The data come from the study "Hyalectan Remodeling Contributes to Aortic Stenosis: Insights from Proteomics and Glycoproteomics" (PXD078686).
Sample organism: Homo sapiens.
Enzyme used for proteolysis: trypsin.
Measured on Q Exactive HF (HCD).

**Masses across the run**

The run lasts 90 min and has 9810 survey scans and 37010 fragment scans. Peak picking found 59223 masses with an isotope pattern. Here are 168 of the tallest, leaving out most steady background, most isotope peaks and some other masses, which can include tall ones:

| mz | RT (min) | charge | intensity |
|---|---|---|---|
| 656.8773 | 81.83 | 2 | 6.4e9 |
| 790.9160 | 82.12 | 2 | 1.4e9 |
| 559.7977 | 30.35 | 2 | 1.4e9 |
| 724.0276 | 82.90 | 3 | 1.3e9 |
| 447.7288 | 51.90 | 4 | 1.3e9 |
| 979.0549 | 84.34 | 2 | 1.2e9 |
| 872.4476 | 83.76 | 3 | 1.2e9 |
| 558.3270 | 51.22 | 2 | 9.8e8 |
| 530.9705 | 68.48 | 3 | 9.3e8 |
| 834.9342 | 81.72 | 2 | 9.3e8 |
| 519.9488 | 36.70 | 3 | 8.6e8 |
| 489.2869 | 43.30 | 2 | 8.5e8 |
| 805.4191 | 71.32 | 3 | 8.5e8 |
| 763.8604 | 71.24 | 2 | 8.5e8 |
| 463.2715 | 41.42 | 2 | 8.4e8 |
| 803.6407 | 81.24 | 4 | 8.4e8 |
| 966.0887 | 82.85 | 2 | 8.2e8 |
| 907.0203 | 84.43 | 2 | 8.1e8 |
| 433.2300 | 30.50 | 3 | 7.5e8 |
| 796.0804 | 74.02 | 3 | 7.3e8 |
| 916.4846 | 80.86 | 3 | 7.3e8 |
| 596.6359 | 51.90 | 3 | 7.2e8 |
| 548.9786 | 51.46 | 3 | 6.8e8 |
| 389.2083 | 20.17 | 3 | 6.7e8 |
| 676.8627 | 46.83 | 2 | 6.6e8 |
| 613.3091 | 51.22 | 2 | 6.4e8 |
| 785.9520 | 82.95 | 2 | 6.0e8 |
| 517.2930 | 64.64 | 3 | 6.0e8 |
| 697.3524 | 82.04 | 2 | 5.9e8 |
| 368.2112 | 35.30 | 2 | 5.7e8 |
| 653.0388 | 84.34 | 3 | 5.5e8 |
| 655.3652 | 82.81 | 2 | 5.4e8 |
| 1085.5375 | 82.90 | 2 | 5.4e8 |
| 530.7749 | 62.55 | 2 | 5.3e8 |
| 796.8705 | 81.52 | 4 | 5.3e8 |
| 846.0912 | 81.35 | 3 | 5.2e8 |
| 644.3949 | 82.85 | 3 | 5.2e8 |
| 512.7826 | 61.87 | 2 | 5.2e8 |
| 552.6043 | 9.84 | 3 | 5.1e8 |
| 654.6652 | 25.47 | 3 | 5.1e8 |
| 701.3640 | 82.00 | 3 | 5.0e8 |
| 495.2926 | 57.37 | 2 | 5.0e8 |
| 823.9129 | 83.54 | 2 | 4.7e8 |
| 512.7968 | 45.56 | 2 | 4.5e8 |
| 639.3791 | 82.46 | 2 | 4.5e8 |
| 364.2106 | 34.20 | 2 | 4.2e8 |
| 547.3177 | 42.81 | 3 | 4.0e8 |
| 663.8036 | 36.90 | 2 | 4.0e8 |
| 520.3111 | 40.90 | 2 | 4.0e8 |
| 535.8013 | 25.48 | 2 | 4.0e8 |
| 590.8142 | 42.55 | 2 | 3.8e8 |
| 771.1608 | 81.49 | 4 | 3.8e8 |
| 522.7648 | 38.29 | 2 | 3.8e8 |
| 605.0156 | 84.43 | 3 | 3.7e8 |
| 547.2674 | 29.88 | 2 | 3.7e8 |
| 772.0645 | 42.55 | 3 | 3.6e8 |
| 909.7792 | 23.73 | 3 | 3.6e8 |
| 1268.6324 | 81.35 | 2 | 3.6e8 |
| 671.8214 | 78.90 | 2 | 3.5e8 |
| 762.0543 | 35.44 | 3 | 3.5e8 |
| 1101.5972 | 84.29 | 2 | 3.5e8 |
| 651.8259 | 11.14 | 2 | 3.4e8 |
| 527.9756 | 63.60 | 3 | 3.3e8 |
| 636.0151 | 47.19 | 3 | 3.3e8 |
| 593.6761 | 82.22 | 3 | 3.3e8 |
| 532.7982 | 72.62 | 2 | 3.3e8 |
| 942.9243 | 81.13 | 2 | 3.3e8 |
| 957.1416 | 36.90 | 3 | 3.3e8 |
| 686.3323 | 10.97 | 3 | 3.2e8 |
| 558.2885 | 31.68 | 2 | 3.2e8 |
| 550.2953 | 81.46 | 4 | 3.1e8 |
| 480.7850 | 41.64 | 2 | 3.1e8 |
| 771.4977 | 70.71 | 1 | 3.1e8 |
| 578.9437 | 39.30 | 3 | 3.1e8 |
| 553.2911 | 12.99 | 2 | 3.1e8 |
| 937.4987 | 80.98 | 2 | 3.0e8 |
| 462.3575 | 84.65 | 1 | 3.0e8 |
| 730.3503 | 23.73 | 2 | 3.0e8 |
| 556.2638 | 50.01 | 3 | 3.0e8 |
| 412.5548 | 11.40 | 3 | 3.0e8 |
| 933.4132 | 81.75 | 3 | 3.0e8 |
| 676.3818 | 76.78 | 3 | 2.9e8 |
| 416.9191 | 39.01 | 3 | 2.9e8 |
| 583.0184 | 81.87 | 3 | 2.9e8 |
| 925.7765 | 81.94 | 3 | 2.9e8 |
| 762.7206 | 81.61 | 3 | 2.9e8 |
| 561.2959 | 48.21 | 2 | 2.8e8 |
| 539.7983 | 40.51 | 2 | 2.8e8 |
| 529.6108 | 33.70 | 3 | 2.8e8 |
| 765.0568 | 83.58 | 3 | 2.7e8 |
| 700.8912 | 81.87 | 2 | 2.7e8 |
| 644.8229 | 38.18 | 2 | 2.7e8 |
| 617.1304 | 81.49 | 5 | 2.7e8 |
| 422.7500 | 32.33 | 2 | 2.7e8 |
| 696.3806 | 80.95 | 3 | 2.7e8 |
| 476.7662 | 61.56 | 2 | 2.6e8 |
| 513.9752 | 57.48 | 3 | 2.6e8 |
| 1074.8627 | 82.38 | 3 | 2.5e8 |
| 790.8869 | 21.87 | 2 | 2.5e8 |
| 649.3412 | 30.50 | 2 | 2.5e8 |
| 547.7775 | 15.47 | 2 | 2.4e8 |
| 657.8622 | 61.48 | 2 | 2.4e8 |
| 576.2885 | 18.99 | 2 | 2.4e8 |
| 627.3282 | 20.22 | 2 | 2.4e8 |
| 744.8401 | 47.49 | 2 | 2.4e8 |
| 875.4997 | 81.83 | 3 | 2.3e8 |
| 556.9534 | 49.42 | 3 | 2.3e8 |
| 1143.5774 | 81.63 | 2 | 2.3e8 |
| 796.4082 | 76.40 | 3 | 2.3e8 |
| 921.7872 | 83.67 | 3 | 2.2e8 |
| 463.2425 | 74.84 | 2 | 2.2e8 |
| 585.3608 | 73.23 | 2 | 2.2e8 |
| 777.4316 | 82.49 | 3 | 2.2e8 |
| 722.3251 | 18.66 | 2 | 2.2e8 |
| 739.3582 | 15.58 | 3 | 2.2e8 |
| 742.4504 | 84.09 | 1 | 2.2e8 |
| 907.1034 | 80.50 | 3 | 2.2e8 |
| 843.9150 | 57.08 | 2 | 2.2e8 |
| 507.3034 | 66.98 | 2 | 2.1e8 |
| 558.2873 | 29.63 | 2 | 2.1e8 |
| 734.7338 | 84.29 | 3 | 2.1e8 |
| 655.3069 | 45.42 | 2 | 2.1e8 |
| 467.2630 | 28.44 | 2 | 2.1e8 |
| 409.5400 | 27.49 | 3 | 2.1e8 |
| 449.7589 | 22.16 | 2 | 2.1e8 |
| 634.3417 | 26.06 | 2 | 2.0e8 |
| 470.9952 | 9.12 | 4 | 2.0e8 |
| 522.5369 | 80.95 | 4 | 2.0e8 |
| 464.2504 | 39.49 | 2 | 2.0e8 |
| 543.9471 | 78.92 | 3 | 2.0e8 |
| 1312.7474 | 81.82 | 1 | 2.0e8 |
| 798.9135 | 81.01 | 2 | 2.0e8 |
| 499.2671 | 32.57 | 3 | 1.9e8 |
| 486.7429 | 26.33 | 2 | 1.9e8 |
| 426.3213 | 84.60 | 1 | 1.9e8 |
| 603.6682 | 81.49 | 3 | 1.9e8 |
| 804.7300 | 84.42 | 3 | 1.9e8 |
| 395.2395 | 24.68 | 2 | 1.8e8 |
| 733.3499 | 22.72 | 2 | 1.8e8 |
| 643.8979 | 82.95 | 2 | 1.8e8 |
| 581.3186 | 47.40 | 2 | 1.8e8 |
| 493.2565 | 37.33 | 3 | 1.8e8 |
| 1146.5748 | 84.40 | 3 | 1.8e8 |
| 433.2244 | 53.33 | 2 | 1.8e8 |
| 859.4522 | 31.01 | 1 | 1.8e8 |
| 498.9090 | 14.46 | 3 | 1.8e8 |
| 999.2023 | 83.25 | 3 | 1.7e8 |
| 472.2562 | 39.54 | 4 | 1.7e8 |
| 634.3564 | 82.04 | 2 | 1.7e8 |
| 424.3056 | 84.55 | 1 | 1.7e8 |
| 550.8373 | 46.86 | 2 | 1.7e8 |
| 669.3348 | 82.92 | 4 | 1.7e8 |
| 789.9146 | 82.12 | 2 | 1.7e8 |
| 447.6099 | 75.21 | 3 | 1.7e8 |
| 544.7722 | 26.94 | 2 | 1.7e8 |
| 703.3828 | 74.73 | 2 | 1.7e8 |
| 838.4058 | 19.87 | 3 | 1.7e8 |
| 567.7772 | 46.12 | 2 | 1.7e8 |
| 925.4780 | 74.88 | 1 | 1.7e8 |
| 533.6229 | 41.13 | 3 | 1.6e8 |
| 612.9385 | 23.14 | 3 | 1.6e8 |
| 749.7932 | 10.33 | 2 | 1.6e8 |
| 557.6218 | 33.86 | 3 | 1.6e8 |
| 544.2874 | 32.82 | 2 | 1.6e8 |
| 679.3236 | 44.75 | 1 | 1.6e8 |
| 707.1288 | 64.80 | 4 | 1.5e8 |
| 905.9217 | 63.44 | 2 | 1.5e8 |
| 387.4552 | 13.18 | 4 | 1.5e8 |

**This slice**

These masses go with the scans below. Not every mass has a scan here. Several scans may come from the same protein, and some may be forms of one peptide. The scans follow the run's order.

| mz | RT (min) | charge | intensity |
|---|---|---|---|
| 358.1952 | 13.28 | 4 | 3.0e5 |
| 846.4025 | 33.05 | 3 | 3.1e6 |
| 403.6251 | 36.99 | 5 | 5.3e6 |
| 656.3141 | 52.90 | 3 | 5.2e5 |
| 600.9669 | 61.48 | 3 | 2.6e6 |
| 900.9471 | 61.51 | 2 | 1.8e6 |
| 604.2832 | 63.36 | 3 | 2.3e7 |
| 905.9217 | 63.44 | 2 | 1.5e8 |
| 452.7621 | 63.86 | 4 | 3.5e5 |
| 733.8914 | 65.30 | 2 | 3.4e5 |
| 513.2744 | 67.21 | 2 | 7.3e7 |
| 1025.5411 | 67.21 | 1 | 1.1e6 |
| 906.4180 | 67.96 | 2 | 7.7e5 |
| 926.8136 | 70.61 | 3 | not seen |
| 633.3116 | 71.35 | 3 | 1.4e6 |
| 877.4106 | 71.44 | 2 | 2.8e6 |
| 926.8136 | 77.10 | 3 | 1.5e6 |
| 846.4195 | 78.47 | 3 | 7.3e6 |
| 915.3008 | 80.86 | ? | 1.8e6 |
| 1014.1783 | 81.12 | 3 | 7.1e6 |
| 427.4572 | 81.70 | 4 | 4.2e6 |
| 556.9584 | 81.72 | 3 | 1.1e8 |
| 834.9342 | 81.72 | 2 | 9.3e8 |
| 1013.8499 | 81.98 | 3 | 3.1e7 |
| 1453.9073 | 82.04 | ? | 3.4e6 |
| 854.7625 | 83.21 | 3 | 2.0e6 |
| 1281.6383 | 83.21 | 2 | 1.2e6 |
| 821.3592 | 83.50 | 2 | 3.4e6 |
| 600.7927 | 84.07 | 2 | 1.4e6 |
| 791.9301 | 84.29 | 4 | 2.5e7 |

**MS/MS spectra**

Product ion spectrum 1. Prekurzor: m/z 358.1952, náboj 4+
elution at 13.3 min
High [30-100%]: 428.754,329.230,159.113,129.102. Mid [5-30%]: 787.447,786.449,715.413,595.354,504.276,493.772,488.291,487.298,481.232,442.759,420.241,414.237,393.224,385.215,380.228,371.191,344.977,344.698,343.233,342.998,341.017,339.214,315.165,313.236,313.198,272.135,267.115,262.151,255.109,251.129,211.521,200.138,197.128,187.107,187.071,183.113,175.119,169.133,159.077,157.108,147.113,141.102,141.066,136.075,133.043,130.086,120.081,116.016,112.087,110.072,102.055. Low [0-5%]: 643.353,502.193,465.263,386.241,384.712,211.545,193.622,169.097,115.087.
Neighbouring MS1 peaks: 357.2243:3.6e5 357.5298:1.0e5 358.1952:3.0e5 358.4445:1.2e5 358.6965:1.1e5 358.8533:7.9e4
Proposed sequence: AKDVC[+57.0215]PVRLESR
Conf.: very strong, 99%
Identified fragments:
102.055,Imm-E
112.087,Imm-R-NH3
133.043,Imm-C(cam)
157.108,y1-H2O
175.119,y1
183.113,b2-NH3
200.138,b2
262.151,y2
315.165,b3
380.228,y6 2+
386.241,a4
414.237,b4
420.241,y7-NH3 2+
428.754,y7 2+
504.276,y4
595.354,internal PVRLE
643.353,y5-NH3

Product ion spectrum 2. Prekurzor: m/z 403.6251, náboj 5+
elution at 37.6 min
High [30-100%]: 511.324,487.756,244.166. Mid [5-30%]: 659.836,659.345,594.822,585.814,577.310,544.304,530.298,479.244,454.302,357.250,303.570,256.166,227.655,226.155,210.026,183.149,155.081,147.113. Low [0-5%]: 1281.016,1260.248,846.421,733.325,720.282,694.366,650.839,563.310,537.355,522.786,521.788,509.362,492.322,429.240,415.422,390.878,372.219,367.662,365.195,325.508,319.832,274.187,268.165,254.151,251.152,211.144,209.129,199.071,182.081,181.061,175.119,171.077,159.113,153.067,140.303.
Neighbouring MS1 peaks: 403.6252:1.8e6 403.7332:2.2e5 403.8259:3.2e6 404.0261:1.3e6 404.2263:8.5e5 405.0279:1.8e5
Proposed sequence: KLHINHNN[+0.9840]LTESVGPLPK via the M+2 peak
Conf.: moderate, 75%
Other possibilities: KLHINHN[+0.9840]NLTESVGPLPK via the M+2 peak, very weak, 10%
Identified fragments (best match):
147.113,y1
155.081,internal GP
183.149,internal PL-CO
211.144,internal PL
226.155,y2-H2O
227.655,y4 2+
244.166,y2
251.152,internal LH
254.151,internal VGP
256.166,y5 2+
268.165,internal GPL
357.250,y3
365.195,internal HIN
372.219,b6 2+
429.240,b7 2+
454.302,y4
511.324,y5

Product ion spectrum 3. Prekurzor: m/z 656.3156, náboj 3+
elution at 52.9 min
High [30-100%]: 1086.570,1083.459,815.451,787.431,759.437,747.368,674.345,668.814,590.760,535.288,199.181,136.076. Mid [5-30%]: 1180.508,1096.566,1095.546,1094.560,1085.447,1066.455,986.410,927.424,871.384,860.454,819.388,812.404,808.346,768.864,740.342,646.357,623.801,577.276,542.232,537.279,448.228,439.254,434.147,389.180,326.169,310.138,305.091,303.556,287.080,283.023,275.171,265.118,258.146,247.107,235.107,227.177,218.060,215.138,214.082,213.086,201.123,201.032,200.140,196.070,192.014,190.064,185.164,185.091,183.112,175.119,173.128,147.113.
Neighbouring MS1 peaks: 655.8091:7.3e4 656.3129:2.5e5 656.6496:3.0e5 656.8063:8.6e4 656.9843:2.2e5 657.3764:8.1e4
Proposed sequence: RISETSLPPDMYEC[+57.0215]LR
Conf.: very strong, 99%
Identified fragments:
136.076,Imm-Y
175.119,y1
310.138,internal PPD
448.228,y3
542.232,y8 2+
577.276,y4
590.760,y9 2+
674.345,b6
740.342,y5
759.437,a7
787.431,b7
871.384,y6
986.410,y7
1083.459,y8
1096.566,b10
1180.508,y9

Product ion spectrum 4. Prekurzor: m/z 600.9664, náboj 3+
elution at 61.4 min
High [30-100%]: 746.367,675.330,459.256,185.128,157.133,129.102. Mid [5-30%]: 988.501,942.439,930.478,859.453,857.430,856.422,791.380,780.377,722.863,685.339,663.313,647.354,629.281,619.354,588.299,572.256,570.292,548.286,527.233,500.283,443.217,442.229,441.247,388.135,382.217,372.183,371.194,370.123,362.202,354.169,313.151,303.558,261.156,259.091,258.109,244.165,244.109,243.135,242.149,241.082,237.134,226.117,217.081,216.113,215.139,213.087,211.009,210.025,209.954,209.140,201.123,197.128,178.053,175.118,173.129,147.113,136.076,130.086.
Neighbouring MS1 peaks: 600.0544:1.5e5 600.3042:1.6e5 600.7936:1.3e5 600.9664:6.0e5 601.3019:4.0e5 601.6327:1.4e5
Proposed sequence: AIEEELQEIASEPTNK
Conf.: very strong, 99%
Identified fragments:
129.102,y1-H2O
130.086,y1-NH3
147.113,y1
157.133,a2
185.128,b2
215.139,internal IE-CO
217.081,internal SE
241.082,internal EE-H2O
242.149,internal LQ
243.135,internal IE
258.109,internal QE
259.091,internal EE
261.156,y2
313.151,internal PTN
362.202,y3
370.123,internal EEE-H2O
371.194,internal ELQ
388.135,internal EEE
441.247,y4-H2O
442.229,y4-NH3
443.217,b4
459.256,y4
570.292,y5-H2O
572.256,b5
588.299,y5
675.330,y6
685.339,b6
746.367,y7
856.422,y15-H2O 2+
859.453,y8
942.439,b8
988.501,y9

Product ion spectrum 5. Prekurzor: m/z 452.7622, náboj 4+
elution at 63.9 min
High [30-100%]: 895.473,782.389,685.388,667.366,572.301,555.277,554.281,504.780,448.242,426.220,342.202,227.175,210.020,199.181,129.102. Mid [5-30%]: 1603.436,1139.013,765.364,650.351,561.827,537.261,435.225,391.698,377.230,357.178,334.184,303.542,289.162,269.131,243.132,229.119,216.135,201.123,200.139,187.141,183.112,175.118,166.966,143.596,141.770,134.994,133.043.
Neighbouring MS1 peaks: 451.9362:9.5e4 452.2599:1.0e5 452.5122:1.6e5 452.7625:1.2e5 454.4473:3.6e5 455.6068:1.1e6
Proposed sequence: NVSLKGTVIIIANHGDR via the M+1 peak
Conf.: strong, 90%
Identified fragments:
175.118,y1
391.698,y7 2+
448.242,y8 2+
504.780,y9 2+
765.364,y7-NH3
782.389,y7
895.473,y8

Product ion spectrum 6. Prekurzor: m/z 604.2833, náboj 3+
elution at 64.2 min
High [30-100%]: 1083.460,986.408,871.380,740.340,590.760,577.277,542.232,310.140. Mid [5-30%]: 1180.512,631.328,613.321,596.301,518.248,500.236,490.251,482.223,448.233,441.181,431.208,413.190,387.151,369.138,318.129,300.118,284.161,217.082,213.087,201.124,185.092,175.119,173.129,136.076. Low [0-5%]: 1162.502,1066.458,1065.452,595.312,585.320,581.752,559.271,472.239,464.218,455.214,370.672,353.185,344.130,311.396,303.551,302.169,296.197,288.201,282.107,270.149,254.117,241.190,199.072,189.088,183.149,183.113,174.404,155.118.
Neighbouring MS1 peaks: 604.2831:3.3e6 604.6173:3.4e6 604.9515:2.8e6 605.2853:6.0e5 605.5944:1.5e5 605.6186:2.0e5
Against scan 3, the neutral mass is about 156.10 Da lighter. Shared peaks include that scan's y4, y5, y6, y7, y8, y8 2+, y9 and y9 2+. Moved by the same mass: scan 3's b6 to 518.248 (b5 here), b7 to 631.328 (b6 here).
Proposed sequence: ISETSLPPDMYEC[+57.0215]LR
Conf.: strong, 95%
Identified fragments:
136.076,Imm-Y
173.129,a2
175.119,y1
183.113,b2-H2O
185.092,internal PD-CO
189.088,internal TS
199.072,internal SE-H2O
201.124,b2
213.087,internal PD
217.082,internal SE
288.201,y2
300.118,internal SET-H2O
302.169,a3
310.140,internal PPD
318.129,internal SET
344.130,internal PDM
370.672,y5 2+
431.208,b4
441.181,internal PPDM
448.233,y3
490.251,a5
500.236,b5-H2O
518.248,b5
542.232,y8 2+
559.271,y4-H2O
577.277,y4
581.752,y9-H2O 2+
590.760,y9 2+
613.321,b6-H2O
631.328,b6
740.340,y5
871.380,y6
986.408,y7
1065.452,y8-H2O
1066.458,y8-H2O iso1
1083.460,y8
1162.502,y9-H2O
1180.512,y9

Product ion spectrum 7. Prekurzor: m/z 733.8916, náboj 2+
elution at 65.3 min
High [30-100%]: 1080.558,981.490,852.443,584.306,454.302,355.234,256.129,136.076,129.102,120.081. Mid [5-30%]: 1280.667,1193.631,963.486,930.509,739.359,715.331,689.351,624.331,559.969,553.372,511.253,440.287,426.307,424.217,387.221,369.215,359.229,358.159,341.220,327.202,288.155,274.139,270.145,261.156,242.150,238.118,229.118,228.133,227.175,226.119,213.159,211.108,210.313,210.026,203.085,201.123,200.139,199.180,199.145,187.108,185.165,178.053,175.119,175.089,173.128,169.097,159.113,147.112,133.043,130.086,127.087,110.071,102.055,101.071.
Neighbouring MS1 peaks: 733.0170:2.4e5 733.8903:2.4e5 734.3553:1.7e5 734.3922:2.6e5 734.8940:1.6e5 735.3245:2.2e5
Proposed sequence: VSSLVELDLSYNK
Conf.: very strong, 99%
Identified fragments:
102.055,Imm-E
129.102,y1-H2O
130.086,y1-NH3
136.076,Imm-Y
147.112,y1
159.113,a2
169.097,b2-H2O
187.108,b2
256.129,b3-H2O
261.156,y2
270.145,internal SSL-H2O
274.139,b3
288.155,internal SSL
358.159,internal ELD
359.229,a4
369.215,b4-H2O
387.221,b4
424.217,y3
511.253,y4
624.331,y5
739.359,y6
852.443,y7
963.486,y8-H2O
981.490,y8
1080.558,y9
1193.631,y10
1280.667,y11

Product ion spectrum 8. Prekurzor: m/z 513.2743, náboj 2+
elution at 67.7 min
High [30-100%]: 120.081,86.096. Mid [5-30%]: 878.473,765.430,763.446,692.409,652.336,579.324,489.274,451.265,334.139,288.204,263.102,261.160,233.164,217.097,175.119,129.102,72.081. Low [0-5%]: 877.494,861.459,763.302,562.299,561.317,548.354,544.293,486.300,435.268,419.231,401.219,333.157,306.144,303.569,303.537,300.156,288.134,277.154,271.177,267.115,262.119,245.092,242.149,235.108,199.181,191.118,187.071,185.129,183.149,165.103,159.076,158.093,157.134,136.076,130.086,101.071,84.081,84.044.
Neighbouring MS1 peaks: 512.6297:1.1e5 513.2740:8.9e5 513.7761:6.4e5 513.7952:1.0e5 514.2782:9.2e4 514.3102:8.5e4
Proposed sequence: FN[+0.9840]ALQYLR
Conf.: very strong, 99%
Identified fragments:
84.044,Imm-Q-NH3
86.096,Imm-L/I
101.071,Imm-Q
120.081,Imm-F
136.076,Imm-Y
157.134,internal AL-CO
158.093,y1-NH3
159.076,internal N[+0.9840]A-CO
175.119,y1
185.129,internal AL
187.071,internal N[+0.9840]A
235.108,a2
242.149,internal LQ
245.092,b2-H2O
263.102,b2
271.177,y2-NH3
277.154,internal YL
288.204,y2
300.156,internal N[+0.9840]AL
306.144,a3
334.139,b3
451.265,y3
561.317,y4-H2O
562.299,y4-NH3
579.324,y4
692.409,y5
763.446,y6
878.473,y7

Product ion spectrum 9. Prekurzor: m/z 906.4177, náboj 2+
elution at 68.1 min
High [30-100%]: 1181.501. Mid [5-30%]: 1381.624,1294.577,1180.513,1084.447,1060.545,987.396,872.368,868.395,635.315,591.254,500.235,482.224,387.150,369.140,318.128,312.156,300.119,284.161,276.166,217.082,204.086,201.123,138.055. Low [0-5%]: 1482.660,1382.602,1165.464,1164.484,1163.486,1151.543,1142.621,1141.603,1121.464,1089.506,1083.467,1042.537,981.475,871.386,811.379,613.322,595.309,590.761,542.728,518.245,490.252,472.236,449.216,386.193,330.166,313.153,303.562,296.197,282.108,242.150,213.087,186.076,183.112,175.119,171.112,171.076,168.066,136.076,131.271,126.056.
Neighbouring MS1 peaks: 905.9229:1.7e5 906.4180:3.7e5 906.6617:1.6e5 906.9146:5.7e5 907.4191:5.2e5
Proposed sequence: none found

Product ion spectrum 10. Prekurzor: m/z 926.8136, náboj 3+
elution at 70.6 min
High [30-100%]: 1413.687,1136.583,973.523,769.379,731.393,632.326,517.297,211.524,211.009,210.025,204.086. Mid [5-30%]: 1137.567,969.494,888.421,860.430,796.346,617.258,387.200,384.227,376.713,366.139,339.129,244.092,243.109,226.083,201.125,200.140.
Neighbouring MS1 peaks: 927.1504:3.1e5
Proposed sequence: LKNIPTVNENLENYYLEVN[+0.9840]QLEK
Conf.: strong, 85%
Identified fragments:
517.297,y4
632.326,y5
731.393,y6
860.430,y7
973.523,y8
1136.583,y9
1413.687,y11

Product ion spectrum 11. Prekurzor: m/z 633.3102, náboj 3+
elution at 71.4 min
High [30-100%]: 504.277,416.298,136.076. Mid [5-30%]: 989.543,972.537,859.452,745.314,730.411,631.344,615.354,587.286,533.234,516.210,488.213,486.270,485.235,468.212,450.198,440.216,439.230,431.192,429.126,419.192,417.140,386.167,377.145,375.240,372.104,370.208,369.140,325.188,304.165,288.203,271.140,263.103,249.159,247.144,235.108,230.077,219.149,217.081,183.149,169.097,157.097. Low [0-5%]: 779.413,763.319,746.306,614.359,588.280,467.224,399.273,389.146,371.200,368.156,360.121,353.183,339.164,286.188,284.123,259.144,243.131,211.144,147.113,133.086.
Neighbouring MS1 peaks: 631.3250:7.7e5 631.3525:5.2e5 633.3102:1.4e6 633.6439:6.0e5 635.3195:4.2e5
Proposed sequence: ENLENYYLEVNQLEK
Conf.: strong, 90%
Identified fragments:
136.076,Imm-Y
147.113,y1
339.164,b3-H2O
468.212,b4-H2O
631.344,y5
730.411,y6
745.314,b6-H2O
746.306,b6-NH3
763.319,b6
859.452,y7
972.537,y8

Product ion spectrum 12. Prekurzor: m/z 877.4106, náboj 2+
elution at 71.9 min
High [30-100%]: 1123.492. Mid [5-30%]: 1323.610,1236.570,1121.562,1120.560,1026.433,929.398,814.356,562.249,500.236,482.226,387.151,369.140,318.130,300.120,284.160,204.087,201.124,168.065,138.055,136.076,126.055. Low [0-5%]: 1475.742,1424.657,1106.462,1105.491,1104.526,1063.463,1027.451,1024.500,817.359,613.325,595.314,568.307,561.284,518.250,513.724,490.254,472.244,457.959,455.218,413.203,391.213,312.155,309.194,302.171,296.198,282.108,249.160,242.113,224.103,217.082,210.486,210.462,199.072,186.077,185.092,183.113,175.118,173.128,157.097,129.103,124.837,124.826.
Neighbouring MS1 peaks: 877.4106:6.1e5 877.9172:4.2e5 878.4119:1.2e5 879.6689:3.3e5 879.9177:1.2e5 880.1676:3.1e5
Against scan 6, the neutral mass is about 57.02 Da lighter. Shared peaks include scan 6's b2, b5 and y1. Moved by the same mass, divided by the ion's charge: that scan's y3 to 391.213, y6 to 814.356, y7 to 929.398, y8 to 1026.433, y8 2+ to 513.724.
Proposed sequence: ISETSLPPDMYECLR
Conf.: very strong, 99%
Identified fragments:
136.076,Imm-Y
173.128,a2
175.118,y1
183.113,b2-H2O
199.072,internal SE-H2O
201.124,b2
217.082,internal SE
300.120,internal SET-H2O
302.171,a3
312.155,b3-H2O
318.130,internal SET
391.213,y3
413.203,b4-H2O
490.254,a5
500.236,b5-H2O
513.724,y8 2+
518.250,b5
562.249,y9 2+
613.325,b6-H2O
814.356,y6
929.398,y7
1026.433,y8
1105.491,y9-H2O
1106.462,y9-NH3
1123.492,y9
1236.570,y10
1323.610,y11
1424.657,y12

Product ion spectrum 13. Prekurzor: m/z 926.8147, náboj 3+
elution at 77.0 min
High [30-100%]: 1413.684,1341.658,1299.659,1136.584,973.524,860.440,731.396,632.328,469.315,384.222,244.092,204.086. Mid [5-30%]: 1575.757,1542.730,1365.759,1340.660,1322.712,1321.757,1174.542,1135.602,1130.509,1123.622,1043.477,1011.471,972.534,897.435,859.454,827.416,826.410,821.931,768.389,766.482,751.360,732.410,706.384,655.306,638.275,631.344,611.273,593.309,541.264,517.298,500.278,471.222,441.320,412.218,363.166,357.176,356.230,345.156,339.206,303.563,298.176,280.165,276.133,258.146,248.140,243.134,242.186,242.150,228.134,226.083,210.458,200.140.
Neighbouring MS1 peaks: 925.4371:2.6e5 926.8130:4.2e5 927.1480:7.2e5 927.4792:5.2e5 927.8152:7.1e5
The same precursor as scan 10, but 6 min later. Shared peaks include that scan's y4, y5, y6, y7, y8, y9 and y11.
Proposed sequence: LKNIPTVNENLENYYLEVN[+0.9840]QLEK
Conf.: very strong, 98%
Identified fragments:
200.140,internal NI-CO
226.083,internal NE-H2O
228.134,internal NI
242.150,internal QL
242.186,b2
243.134,internal LE
244.092,internal NE
258.146,y2-H2O
280.165,internal PTV-H2O
298.176,internal PTV
339.206,b3-NH3
356.230,b3
357.176,internal ENL
412.218,internal PTVN
441.320,a4
469.315,b4
471.222,internal NENL
500.278,y4-NH3
517.298,y4
541.264,internal PTVNE
632.328,y5
655.306,internal PTVNEN
731.396,y6
766.482,b7
821.931,b14 2+
860.440,y7
973.524,y8
1123.622,b10
1136.584,y9
1299.659,y10
1365.759,b12
1413.684,y11
1542.730,y12

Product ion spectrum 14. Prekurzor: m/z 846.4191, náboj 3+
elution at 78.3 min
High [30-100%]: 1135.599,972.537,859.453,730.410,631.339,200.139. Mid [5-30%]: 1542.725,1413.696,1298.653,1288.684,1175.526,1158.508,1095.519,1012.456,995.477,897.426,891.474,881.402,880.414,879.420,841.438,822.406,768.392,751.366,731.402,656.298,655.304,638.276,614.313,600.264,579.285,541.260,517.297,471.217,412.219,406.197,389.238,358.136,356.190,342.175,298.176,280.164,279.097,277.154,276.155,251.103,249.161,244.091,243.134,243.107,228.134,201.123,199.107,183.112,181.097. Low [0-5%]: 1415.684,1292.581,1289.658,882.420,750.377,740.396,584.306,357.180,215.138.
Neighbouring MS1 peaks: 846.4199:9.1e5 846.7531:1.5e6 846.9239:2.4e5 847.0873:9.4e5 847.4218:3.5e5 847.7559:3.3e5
Relative to scan 13, the neutral mass is about 241.19 Da lighter. The peaks in common include scan 13's y4, y11 and y12. Shifted by that mass: that scan's b4 to 228.134 (b2 here), b10 to 882.420 (b8 here).
Proposed sequence: NIPTVNENLEN[+0.9840]YYLEVNQLEK
Conf.: very strong, 98%
Identified fragments:
181.097,internal PT-H2O
183.112,internal TV-H2O
199.107,internal PT
200.139,a2
201.123,internal TV
215.138,internal LE-CO
228.134,b2
243.107,internal NQ
243.134,internal LE
244.091,internal NE
249.161,internal YL-CO
251.103,internal N[+0.9840]Y-CO
276.155,y2
277.154,internal YL
279.097,internal N[+0.9840]Y
280.164,internal PTV-H2O
298.176,internal PTV
342.175,internal VNQ
356.190,internal NQL
358.136,internal NEN
389.238,y3
406.197,internal YLE
412.219,internal PTVN
471.217,internal NENL
517.297,y4
541.260,internal PTVNE
614.313,y5-NH3
631.339,y5
655.304,internal PTVNEN
730.410,y6
740.396,a7
750.377,b7-H2O
751.366,b7-NH3
768.392,b7
841.438,y7-H2O
859.453,y7
882.420,b8
972.537,y8
1135.599,y9
1298.653,y10
1413.696,y11
1542.725,y12

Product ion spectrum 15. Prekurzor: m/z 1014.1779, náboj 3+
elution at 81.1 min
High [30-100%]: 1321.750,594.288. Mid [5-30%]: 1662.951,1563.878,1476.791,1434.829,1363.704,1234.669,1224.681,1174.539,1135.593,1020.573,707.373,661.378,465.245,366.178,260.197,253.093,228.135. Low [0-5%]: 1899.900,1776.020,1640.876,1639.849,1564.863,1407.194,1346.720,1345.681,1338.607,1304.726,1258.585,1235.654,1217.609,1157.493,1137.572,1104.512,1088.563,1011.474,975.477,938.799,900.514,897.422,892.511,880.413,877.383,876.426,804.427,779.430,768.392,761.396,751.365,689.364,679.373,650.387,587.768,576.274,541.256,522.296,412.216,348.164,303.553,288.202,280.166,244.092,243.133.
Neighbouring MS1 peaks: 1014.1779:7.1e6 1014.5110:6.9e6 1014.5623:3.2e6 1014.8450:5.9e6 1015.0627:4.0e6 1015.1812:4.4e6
Compared with scan 14, this peptide measures about 503.28 Da heavier. The peaks in common include scan 14's b2 and b7. Shifted by that mass: that scan's y2 to 779.430 (y6 here), y3 to 892.511 (y7 here), y4 to 1020.573 (y8 here).
Proposed sequence: NIPTVNENLENYYLEVN[+0.9840]QLEKFDIK
Conf.: very strong, 98%
Identified fragments:
228.135,b2
260.197,y2
522.296,y4
650.387,y5
751.365,b7-NH3
768.392,b7
779.430,y6
892.511,y7
1020.573,y8
1135.593,y9
1234.669,y10
1345.681,y11-H2O
1363.704,y11
1407.194,y23 2+
1476.791,y12
1639.849,y13

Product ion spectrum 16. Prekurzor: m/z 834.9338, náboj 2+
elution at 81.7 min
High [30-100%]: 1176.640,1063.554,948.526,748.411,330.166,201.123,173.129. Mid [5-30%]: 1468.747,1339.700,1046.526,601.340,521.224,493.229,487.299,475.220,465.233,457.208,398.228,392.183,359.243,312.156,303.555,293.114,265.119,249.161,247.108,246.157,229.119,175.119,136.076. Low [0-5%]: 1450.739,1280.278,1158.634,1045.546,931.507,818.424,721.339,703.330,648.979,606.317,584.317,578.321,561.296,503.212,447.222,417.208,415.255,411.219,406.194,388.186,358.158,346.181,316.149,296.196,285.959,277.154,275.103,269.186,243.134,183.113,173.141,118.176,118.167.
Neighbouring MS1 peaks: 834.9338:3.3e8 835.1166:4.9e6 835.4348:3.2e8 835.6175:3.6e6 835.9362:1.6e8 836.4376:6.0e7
Proposed sequence: SLEYLDLSFNQIAR
Conf.: very strong, 99%
Identified fragments:
136.076,Imm-Y
173.129,a2
175.119,y1
183.113,b2-H2O
201.123,b2
229.119,internal LD
243.134,internal LE
246.157,y2
249.161,internal YL-CO
265.119,internal EY-CO
275.103,internal EY-H2O
277.154,internal YL
293.114,internal EY
312.156,b3-H2O
316.149,internal DLS
330.166,b3
359.243,y3
388.186,internal LEY-H2O
392.183,internal YLD
406.194,internal LEY
465.233,a4
475.220,b4-H2O
487.299,y4
493.229,b4
521.224,internal EYLD
578.321,a5
584.317,y5-NH3
601.340,y5
606.317,b5
703.330,b6-H2O
721.339,b6
748.411,y6
931.507,y8-NH3
948.526,y8
1045.546,y9-H2O
1046.526,y9-NH3
1063.554,y9
1158.634,y10-H2O
1176.640,y10
1339.700,y11
1450.739,y12-H2O
1468.747,y12

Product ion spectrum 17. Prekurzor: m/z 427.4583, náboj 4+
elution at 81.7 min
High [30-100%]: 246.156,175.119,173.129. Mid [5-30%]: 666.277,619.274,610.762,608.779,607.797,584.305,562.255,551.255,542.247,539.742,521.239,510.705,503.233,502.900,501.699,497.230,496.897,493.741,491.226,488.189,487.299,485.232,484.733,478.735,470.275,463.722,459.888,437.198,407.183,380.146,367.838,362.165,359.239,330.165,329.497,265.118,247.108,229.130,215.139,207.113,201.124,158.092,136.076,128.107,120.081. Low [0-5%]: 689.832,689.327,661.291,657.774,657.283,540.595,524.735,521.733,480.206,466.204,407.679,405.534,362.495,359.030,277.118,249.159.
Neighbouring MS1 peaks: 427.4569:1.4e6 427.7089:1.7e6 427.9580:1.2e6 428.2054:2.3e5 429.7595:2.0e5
Proposed sequence: no confident match

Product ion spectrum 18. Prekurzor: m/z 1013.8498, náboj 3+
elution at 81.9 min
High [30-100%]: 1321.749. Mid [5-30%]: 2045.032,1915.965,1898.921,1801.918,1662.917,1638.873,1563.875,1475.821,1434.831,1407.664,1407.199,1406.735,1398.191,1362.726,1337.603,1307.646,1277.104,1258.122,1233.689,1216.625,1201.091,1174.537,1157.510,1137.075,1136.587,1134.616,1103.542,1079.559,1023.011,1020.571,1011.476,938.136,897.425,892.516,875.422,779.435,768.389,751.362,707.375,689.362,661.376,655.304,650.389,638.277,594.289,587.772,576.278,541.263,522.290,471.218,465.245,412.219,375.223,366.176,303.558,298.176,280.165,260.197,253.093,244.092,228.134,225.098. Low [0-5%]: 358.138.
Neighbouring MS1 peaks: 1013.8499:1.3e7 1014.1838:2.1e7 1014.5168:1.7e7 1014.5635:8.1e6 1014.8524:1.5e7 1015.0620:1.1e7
Relative to scan 15, this peptide measures about 0.98 Da lighter. The peaks in common include scan 15's b2, b7, y2, y4, y5, y6, y7 and y8. Shifted by that mass: scan 15's y9 to 1134.616, y10 to 1233.689, y11 to 1362.726, y12 to 1475.821, y13 to 1638.873.
Proposed sequence: NIPTVNENLENYYLEVNQLEKFDIK
Conf.: very strong, 99%
Identified fragments:
228.134,b2
244.092,internal NE
260.197,y2
280.165,internal PTV-H2O
298.176,internal PTV
358.138,internal NEN
375.223,y3
412.219,internal PTVN
471.218,internal NENL
522.290,y4
541.263,internal PTVNE
650.389,y5
655.304,internal PTVNEN
751.362,b7-NH3
768.389,b7
779.435,y6
892.516,y7
938.136,y23 3+
1020.571,y8
1023.011,y16 2+
1079.559,y17 2+
1134.616,y9
1136.587,y18 2+
1201.091,y19 2+
1233.689,y10
1258.122,y20 2+
1307.646,y21 2+
1362.726,y11
1398.191,y23-NH3 2+
1475.821,y12
1638.873,y13
1801.918,y14
1915.965,y15
2045.032,y16

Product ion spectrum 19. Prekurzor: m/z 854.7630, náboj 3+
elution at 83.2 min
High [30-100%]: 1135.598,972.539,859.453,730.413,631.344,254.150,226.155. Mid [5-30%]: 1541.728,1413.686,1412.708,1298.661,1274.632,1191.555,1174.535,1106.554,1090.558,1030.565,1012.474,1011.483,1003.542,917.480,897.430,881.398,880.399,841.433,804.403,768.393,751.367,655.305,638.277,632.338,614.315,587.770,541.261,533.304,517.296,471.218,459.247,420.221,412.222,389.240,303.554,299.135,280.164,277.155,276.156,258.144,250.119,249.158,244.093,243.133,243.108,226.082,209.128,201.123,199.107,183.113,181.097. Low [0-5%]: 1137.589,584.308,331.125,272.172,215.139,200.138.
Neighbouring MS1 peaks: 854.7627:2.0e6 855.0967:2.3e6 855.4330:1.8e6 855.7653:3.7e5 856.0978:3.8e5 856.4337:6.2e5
Against scan 14, the neutral mass is about 25.03 Da heavier. Recurring here: scan 14's y3, y4, y5, y6, y7, y8, y9 and y10.
Proposed sequence: [+26.0157]-NIPTVNENLENYYLEVNQLEK
Conf.: strong, 85%
Identified fragments:
181.097,internal PT-H2O
183.113,internal TV-H2O
199.107,internal PT
201.123,internal TV
215.139,internal LE-CO
226.082,internal NE-H2O
226.155,a2
243.108,internal NQ
243.133,internal LE
244.093,internal NE
249.158,internal YL-CO
254.150,b2
258.144,y2-H2O
276.156,y2
277.155,internal YL
389.240,y3
412.222,internal PTVN
471.218,internal NENL
517.296,y4
533.304,b5-H2O
541.261,internal PTVNE
614.315,y5-NH3
631.344,y5
655.305,internal PTVNEN
730.413,y6
841.433,y7-H2O
859.453,y7
972.539,y8
1106.554,y18 2+
1135.598,y9
1298.661,y10
1412.708,y11
1541.728,y12

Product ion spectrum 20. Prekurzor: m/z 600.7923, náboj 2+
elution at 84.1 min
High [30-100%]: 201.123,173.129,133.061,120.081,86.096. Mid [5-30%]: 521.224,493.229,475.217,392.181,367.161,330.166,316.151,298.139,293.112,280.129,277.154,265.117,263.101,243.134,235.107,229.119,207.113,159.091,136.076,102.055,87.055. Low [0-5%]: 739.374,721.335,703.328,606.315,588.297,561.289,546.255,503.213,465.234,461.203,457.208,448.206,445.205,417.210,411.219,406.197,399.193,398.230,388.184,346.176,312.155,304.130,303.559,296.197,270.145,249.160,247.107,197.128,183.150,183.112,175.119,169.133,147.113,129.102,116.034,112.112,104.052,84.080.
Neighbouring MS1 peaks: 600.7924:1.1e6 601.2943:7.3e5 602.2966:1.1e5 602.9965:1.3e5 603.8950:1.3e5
Relative to scan 16, the neutral mass is about 468.28 Da lighter. Recurring here: scan 16's b2, b3, b4, b5 and b6. Moved by the same mass: that scan's y5 to 133.061 (y1 here), y6 to 280.129 (y2 here).
Proposed sequence: SLEYLDLSFN
Conf.: very strong, 99%
Identified fragments:
86.096,Imm-L/I
87.055,Imm-N
102.055,Imm-E
116.034,y1-NH3
120.081,Imm-F
133.061,y1
136.076,Imm-Y
173.129,a2
183.112,b2-H2O
201.123,b2
207.113,internal SF-CO
229.119,internal LD
235.107,internal SF
243.134,internal LE
249.160,internal YL-CO
263.101,y2-NH3
265.117,internal EY-CO
277.154,internal YL
280.129,y2
293.112,internal EY
298.139,internal DLS-H2O
312.155,b3-H2O
316.151,internal DLS
330.166,b3
367.161,y3
388.184,internal LEY-H2O
392.181,internal YLD
406.197,internal LEY
465.234,a4
475.217,b4-H2O
493.229,b4
521.224,internal EYLD
588.297,b5-H2O
606.315,b5
703.328,b6-H2O
721.335,b6

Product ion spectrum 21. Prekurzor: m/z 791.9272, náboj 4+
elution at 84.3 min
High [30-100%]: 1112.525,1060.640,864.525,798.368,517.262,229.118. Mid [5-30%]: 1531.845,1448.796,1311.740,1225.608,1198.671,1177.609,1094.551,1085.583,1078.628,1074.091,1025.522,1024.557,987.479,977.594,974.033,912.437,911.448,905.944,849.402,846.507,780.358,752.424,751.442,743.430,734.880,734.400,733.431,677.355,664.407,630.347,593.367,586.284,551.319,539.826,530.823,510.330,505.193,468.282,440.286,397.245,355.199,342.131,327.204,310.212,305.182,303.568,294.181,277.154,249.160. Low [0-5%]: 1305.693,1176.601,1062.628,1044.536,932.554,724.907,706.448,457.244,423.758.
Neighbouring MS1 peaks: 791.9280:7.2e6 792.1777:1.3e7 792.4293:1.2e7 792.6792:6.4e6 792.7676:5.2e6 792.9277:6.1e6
Proposed sequence: LPSGLPVSLLTLYLDNN[+0.9840]KISNIPDEYFK
Conf.: moderate, 65%
Other possibilities: LPSGLPVSLLTLYLDN[+0.9840]NKISNIPDEYFK, very weak, 30%
The peaks do not settle the modification site.
Identified fragments (best match):
229.118,internal LD
277.154,y2-NH3
294.181,y2
310.212,internal LPV
327.204,a4
342.131,internal PDE
355.199,b4
397.245,internal LPVS
440.286,a5
457.244,y3
468.282,b5
505.193,internal PDEY
510.330,internal PVSLL
551.319,internal PSGLPV
586.284,y4
664.407,b7
677.355,y11 2+
733.431,b8-H2O
734.880,y12 2+
751.442,b8
780.358,y6-H2O
798.368,y6
846.507,b9-H2O
849.402,y14 2+
864.525,b9
905.944,y15 2+
911.448,y7
977.594,b10
987.479,y16 2+
1060.640,b11-H2O
1094.551,y18 2+
1112.525,y9
1225.608,y10

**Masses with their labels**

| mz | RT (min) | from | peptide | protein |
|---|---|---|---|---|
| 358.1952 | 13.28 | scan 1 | AKDVC[+57.0215]PVRLESR | FGL2 |
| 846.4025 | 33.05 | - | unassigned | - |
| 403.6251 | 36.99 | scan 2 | KLHINHNN[+0.9840]LTESVGPLPK via the M+2 peak (uncertain) | LUM |
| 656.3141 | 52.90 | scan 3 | RISETSLPPDMYEC[+57.0215]LR | LUM |
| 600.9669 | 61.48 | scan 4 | AIEEELQEIASEPTNK | MATN2 |
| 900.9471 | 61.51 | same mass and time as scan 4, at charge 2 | AIEEELQEIASEPTNK | MATN2 |
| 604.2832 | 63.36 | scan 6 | ISETSLPPDMYEC[+57.0215]LR | LUM |
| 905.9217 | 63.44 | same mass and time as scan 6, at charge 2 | ISETSLPPDMYEC[+57.0215]LR | LUM |
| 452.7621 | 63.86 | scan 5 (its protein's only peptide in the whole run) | NVSLKGTVIIIANHGDR via the M+1 peak | UGP2 (rests on one peptide) |
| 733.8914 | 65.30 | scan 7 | VSSLVELDLSYNK | LUM |
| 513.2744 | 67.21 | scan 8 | FN[+0.9840]ALQYLR | LUM |
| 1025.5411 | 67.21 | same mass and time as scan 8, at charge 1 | FN[+0.9840]ALQYLR | LUM |
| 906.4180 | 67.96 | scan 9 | unassigned | - |
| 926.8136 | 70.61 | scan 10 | LKNIPTVNENLENYYLEVN[+0.9840]QLEK | LUM |
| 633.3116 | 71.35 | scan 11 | ENLENYYLEVNQLEK | LUM |
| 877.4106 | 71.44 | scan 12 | ISETSLPPDMYECLR | LUM |
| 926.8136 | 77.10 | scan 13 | LKNIPTVNENLENYYLEVN[+0.9840]QLEK | LUM |
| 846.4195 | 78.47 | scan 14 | NIPTVNENLEN[+0.9840]YYLEVNQLEK | LUM |
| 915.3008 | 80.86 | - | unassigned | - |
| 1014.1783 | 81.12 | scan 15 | NIPTVNENLENYYLEVN[+0.9840]QLEKFDIK | LUM |
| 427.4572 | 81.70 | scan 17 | unassigned | - |
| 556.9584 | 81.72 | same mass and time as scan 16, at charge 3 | SLEYLDLSFNQIAR | LUM |
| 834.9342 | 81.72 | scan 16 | SLEYLDLSFNQIAR | LUM |
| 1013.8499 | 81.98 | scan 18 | NIPTVNENLENYYLEVNQLEKFDIK | LUM |
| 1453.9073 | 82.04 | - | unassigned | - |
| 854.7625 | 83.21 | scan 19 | [+26.0157]-NIPTVNENLENYYLEVNQLEK | LUM |
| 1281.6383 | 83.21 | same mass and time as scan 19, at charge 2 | [+26.0157]-NIPTVNENLENYYLEVNQLEK | LUM |
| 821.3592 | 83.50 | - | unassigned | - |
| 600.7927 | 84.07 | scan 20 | SLEYLDLSFN | LUM |
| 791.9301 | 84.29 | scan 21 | LPSGLPVSLLTLYLDNN[+0.9840]KISNIPDEYFK (site uncertain) | LUM |

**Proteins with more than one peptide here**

- Scans 2, 3, 6, 7, 8, 10, 11, 12, 13, 14, 15, 16, 18, 19, 20 and 21: 12 peptides of Lumican (LUM, P51884). These scans cover residues 120-137, 185-226, 228-235, 253-292 and 315-330 of its 338 residues.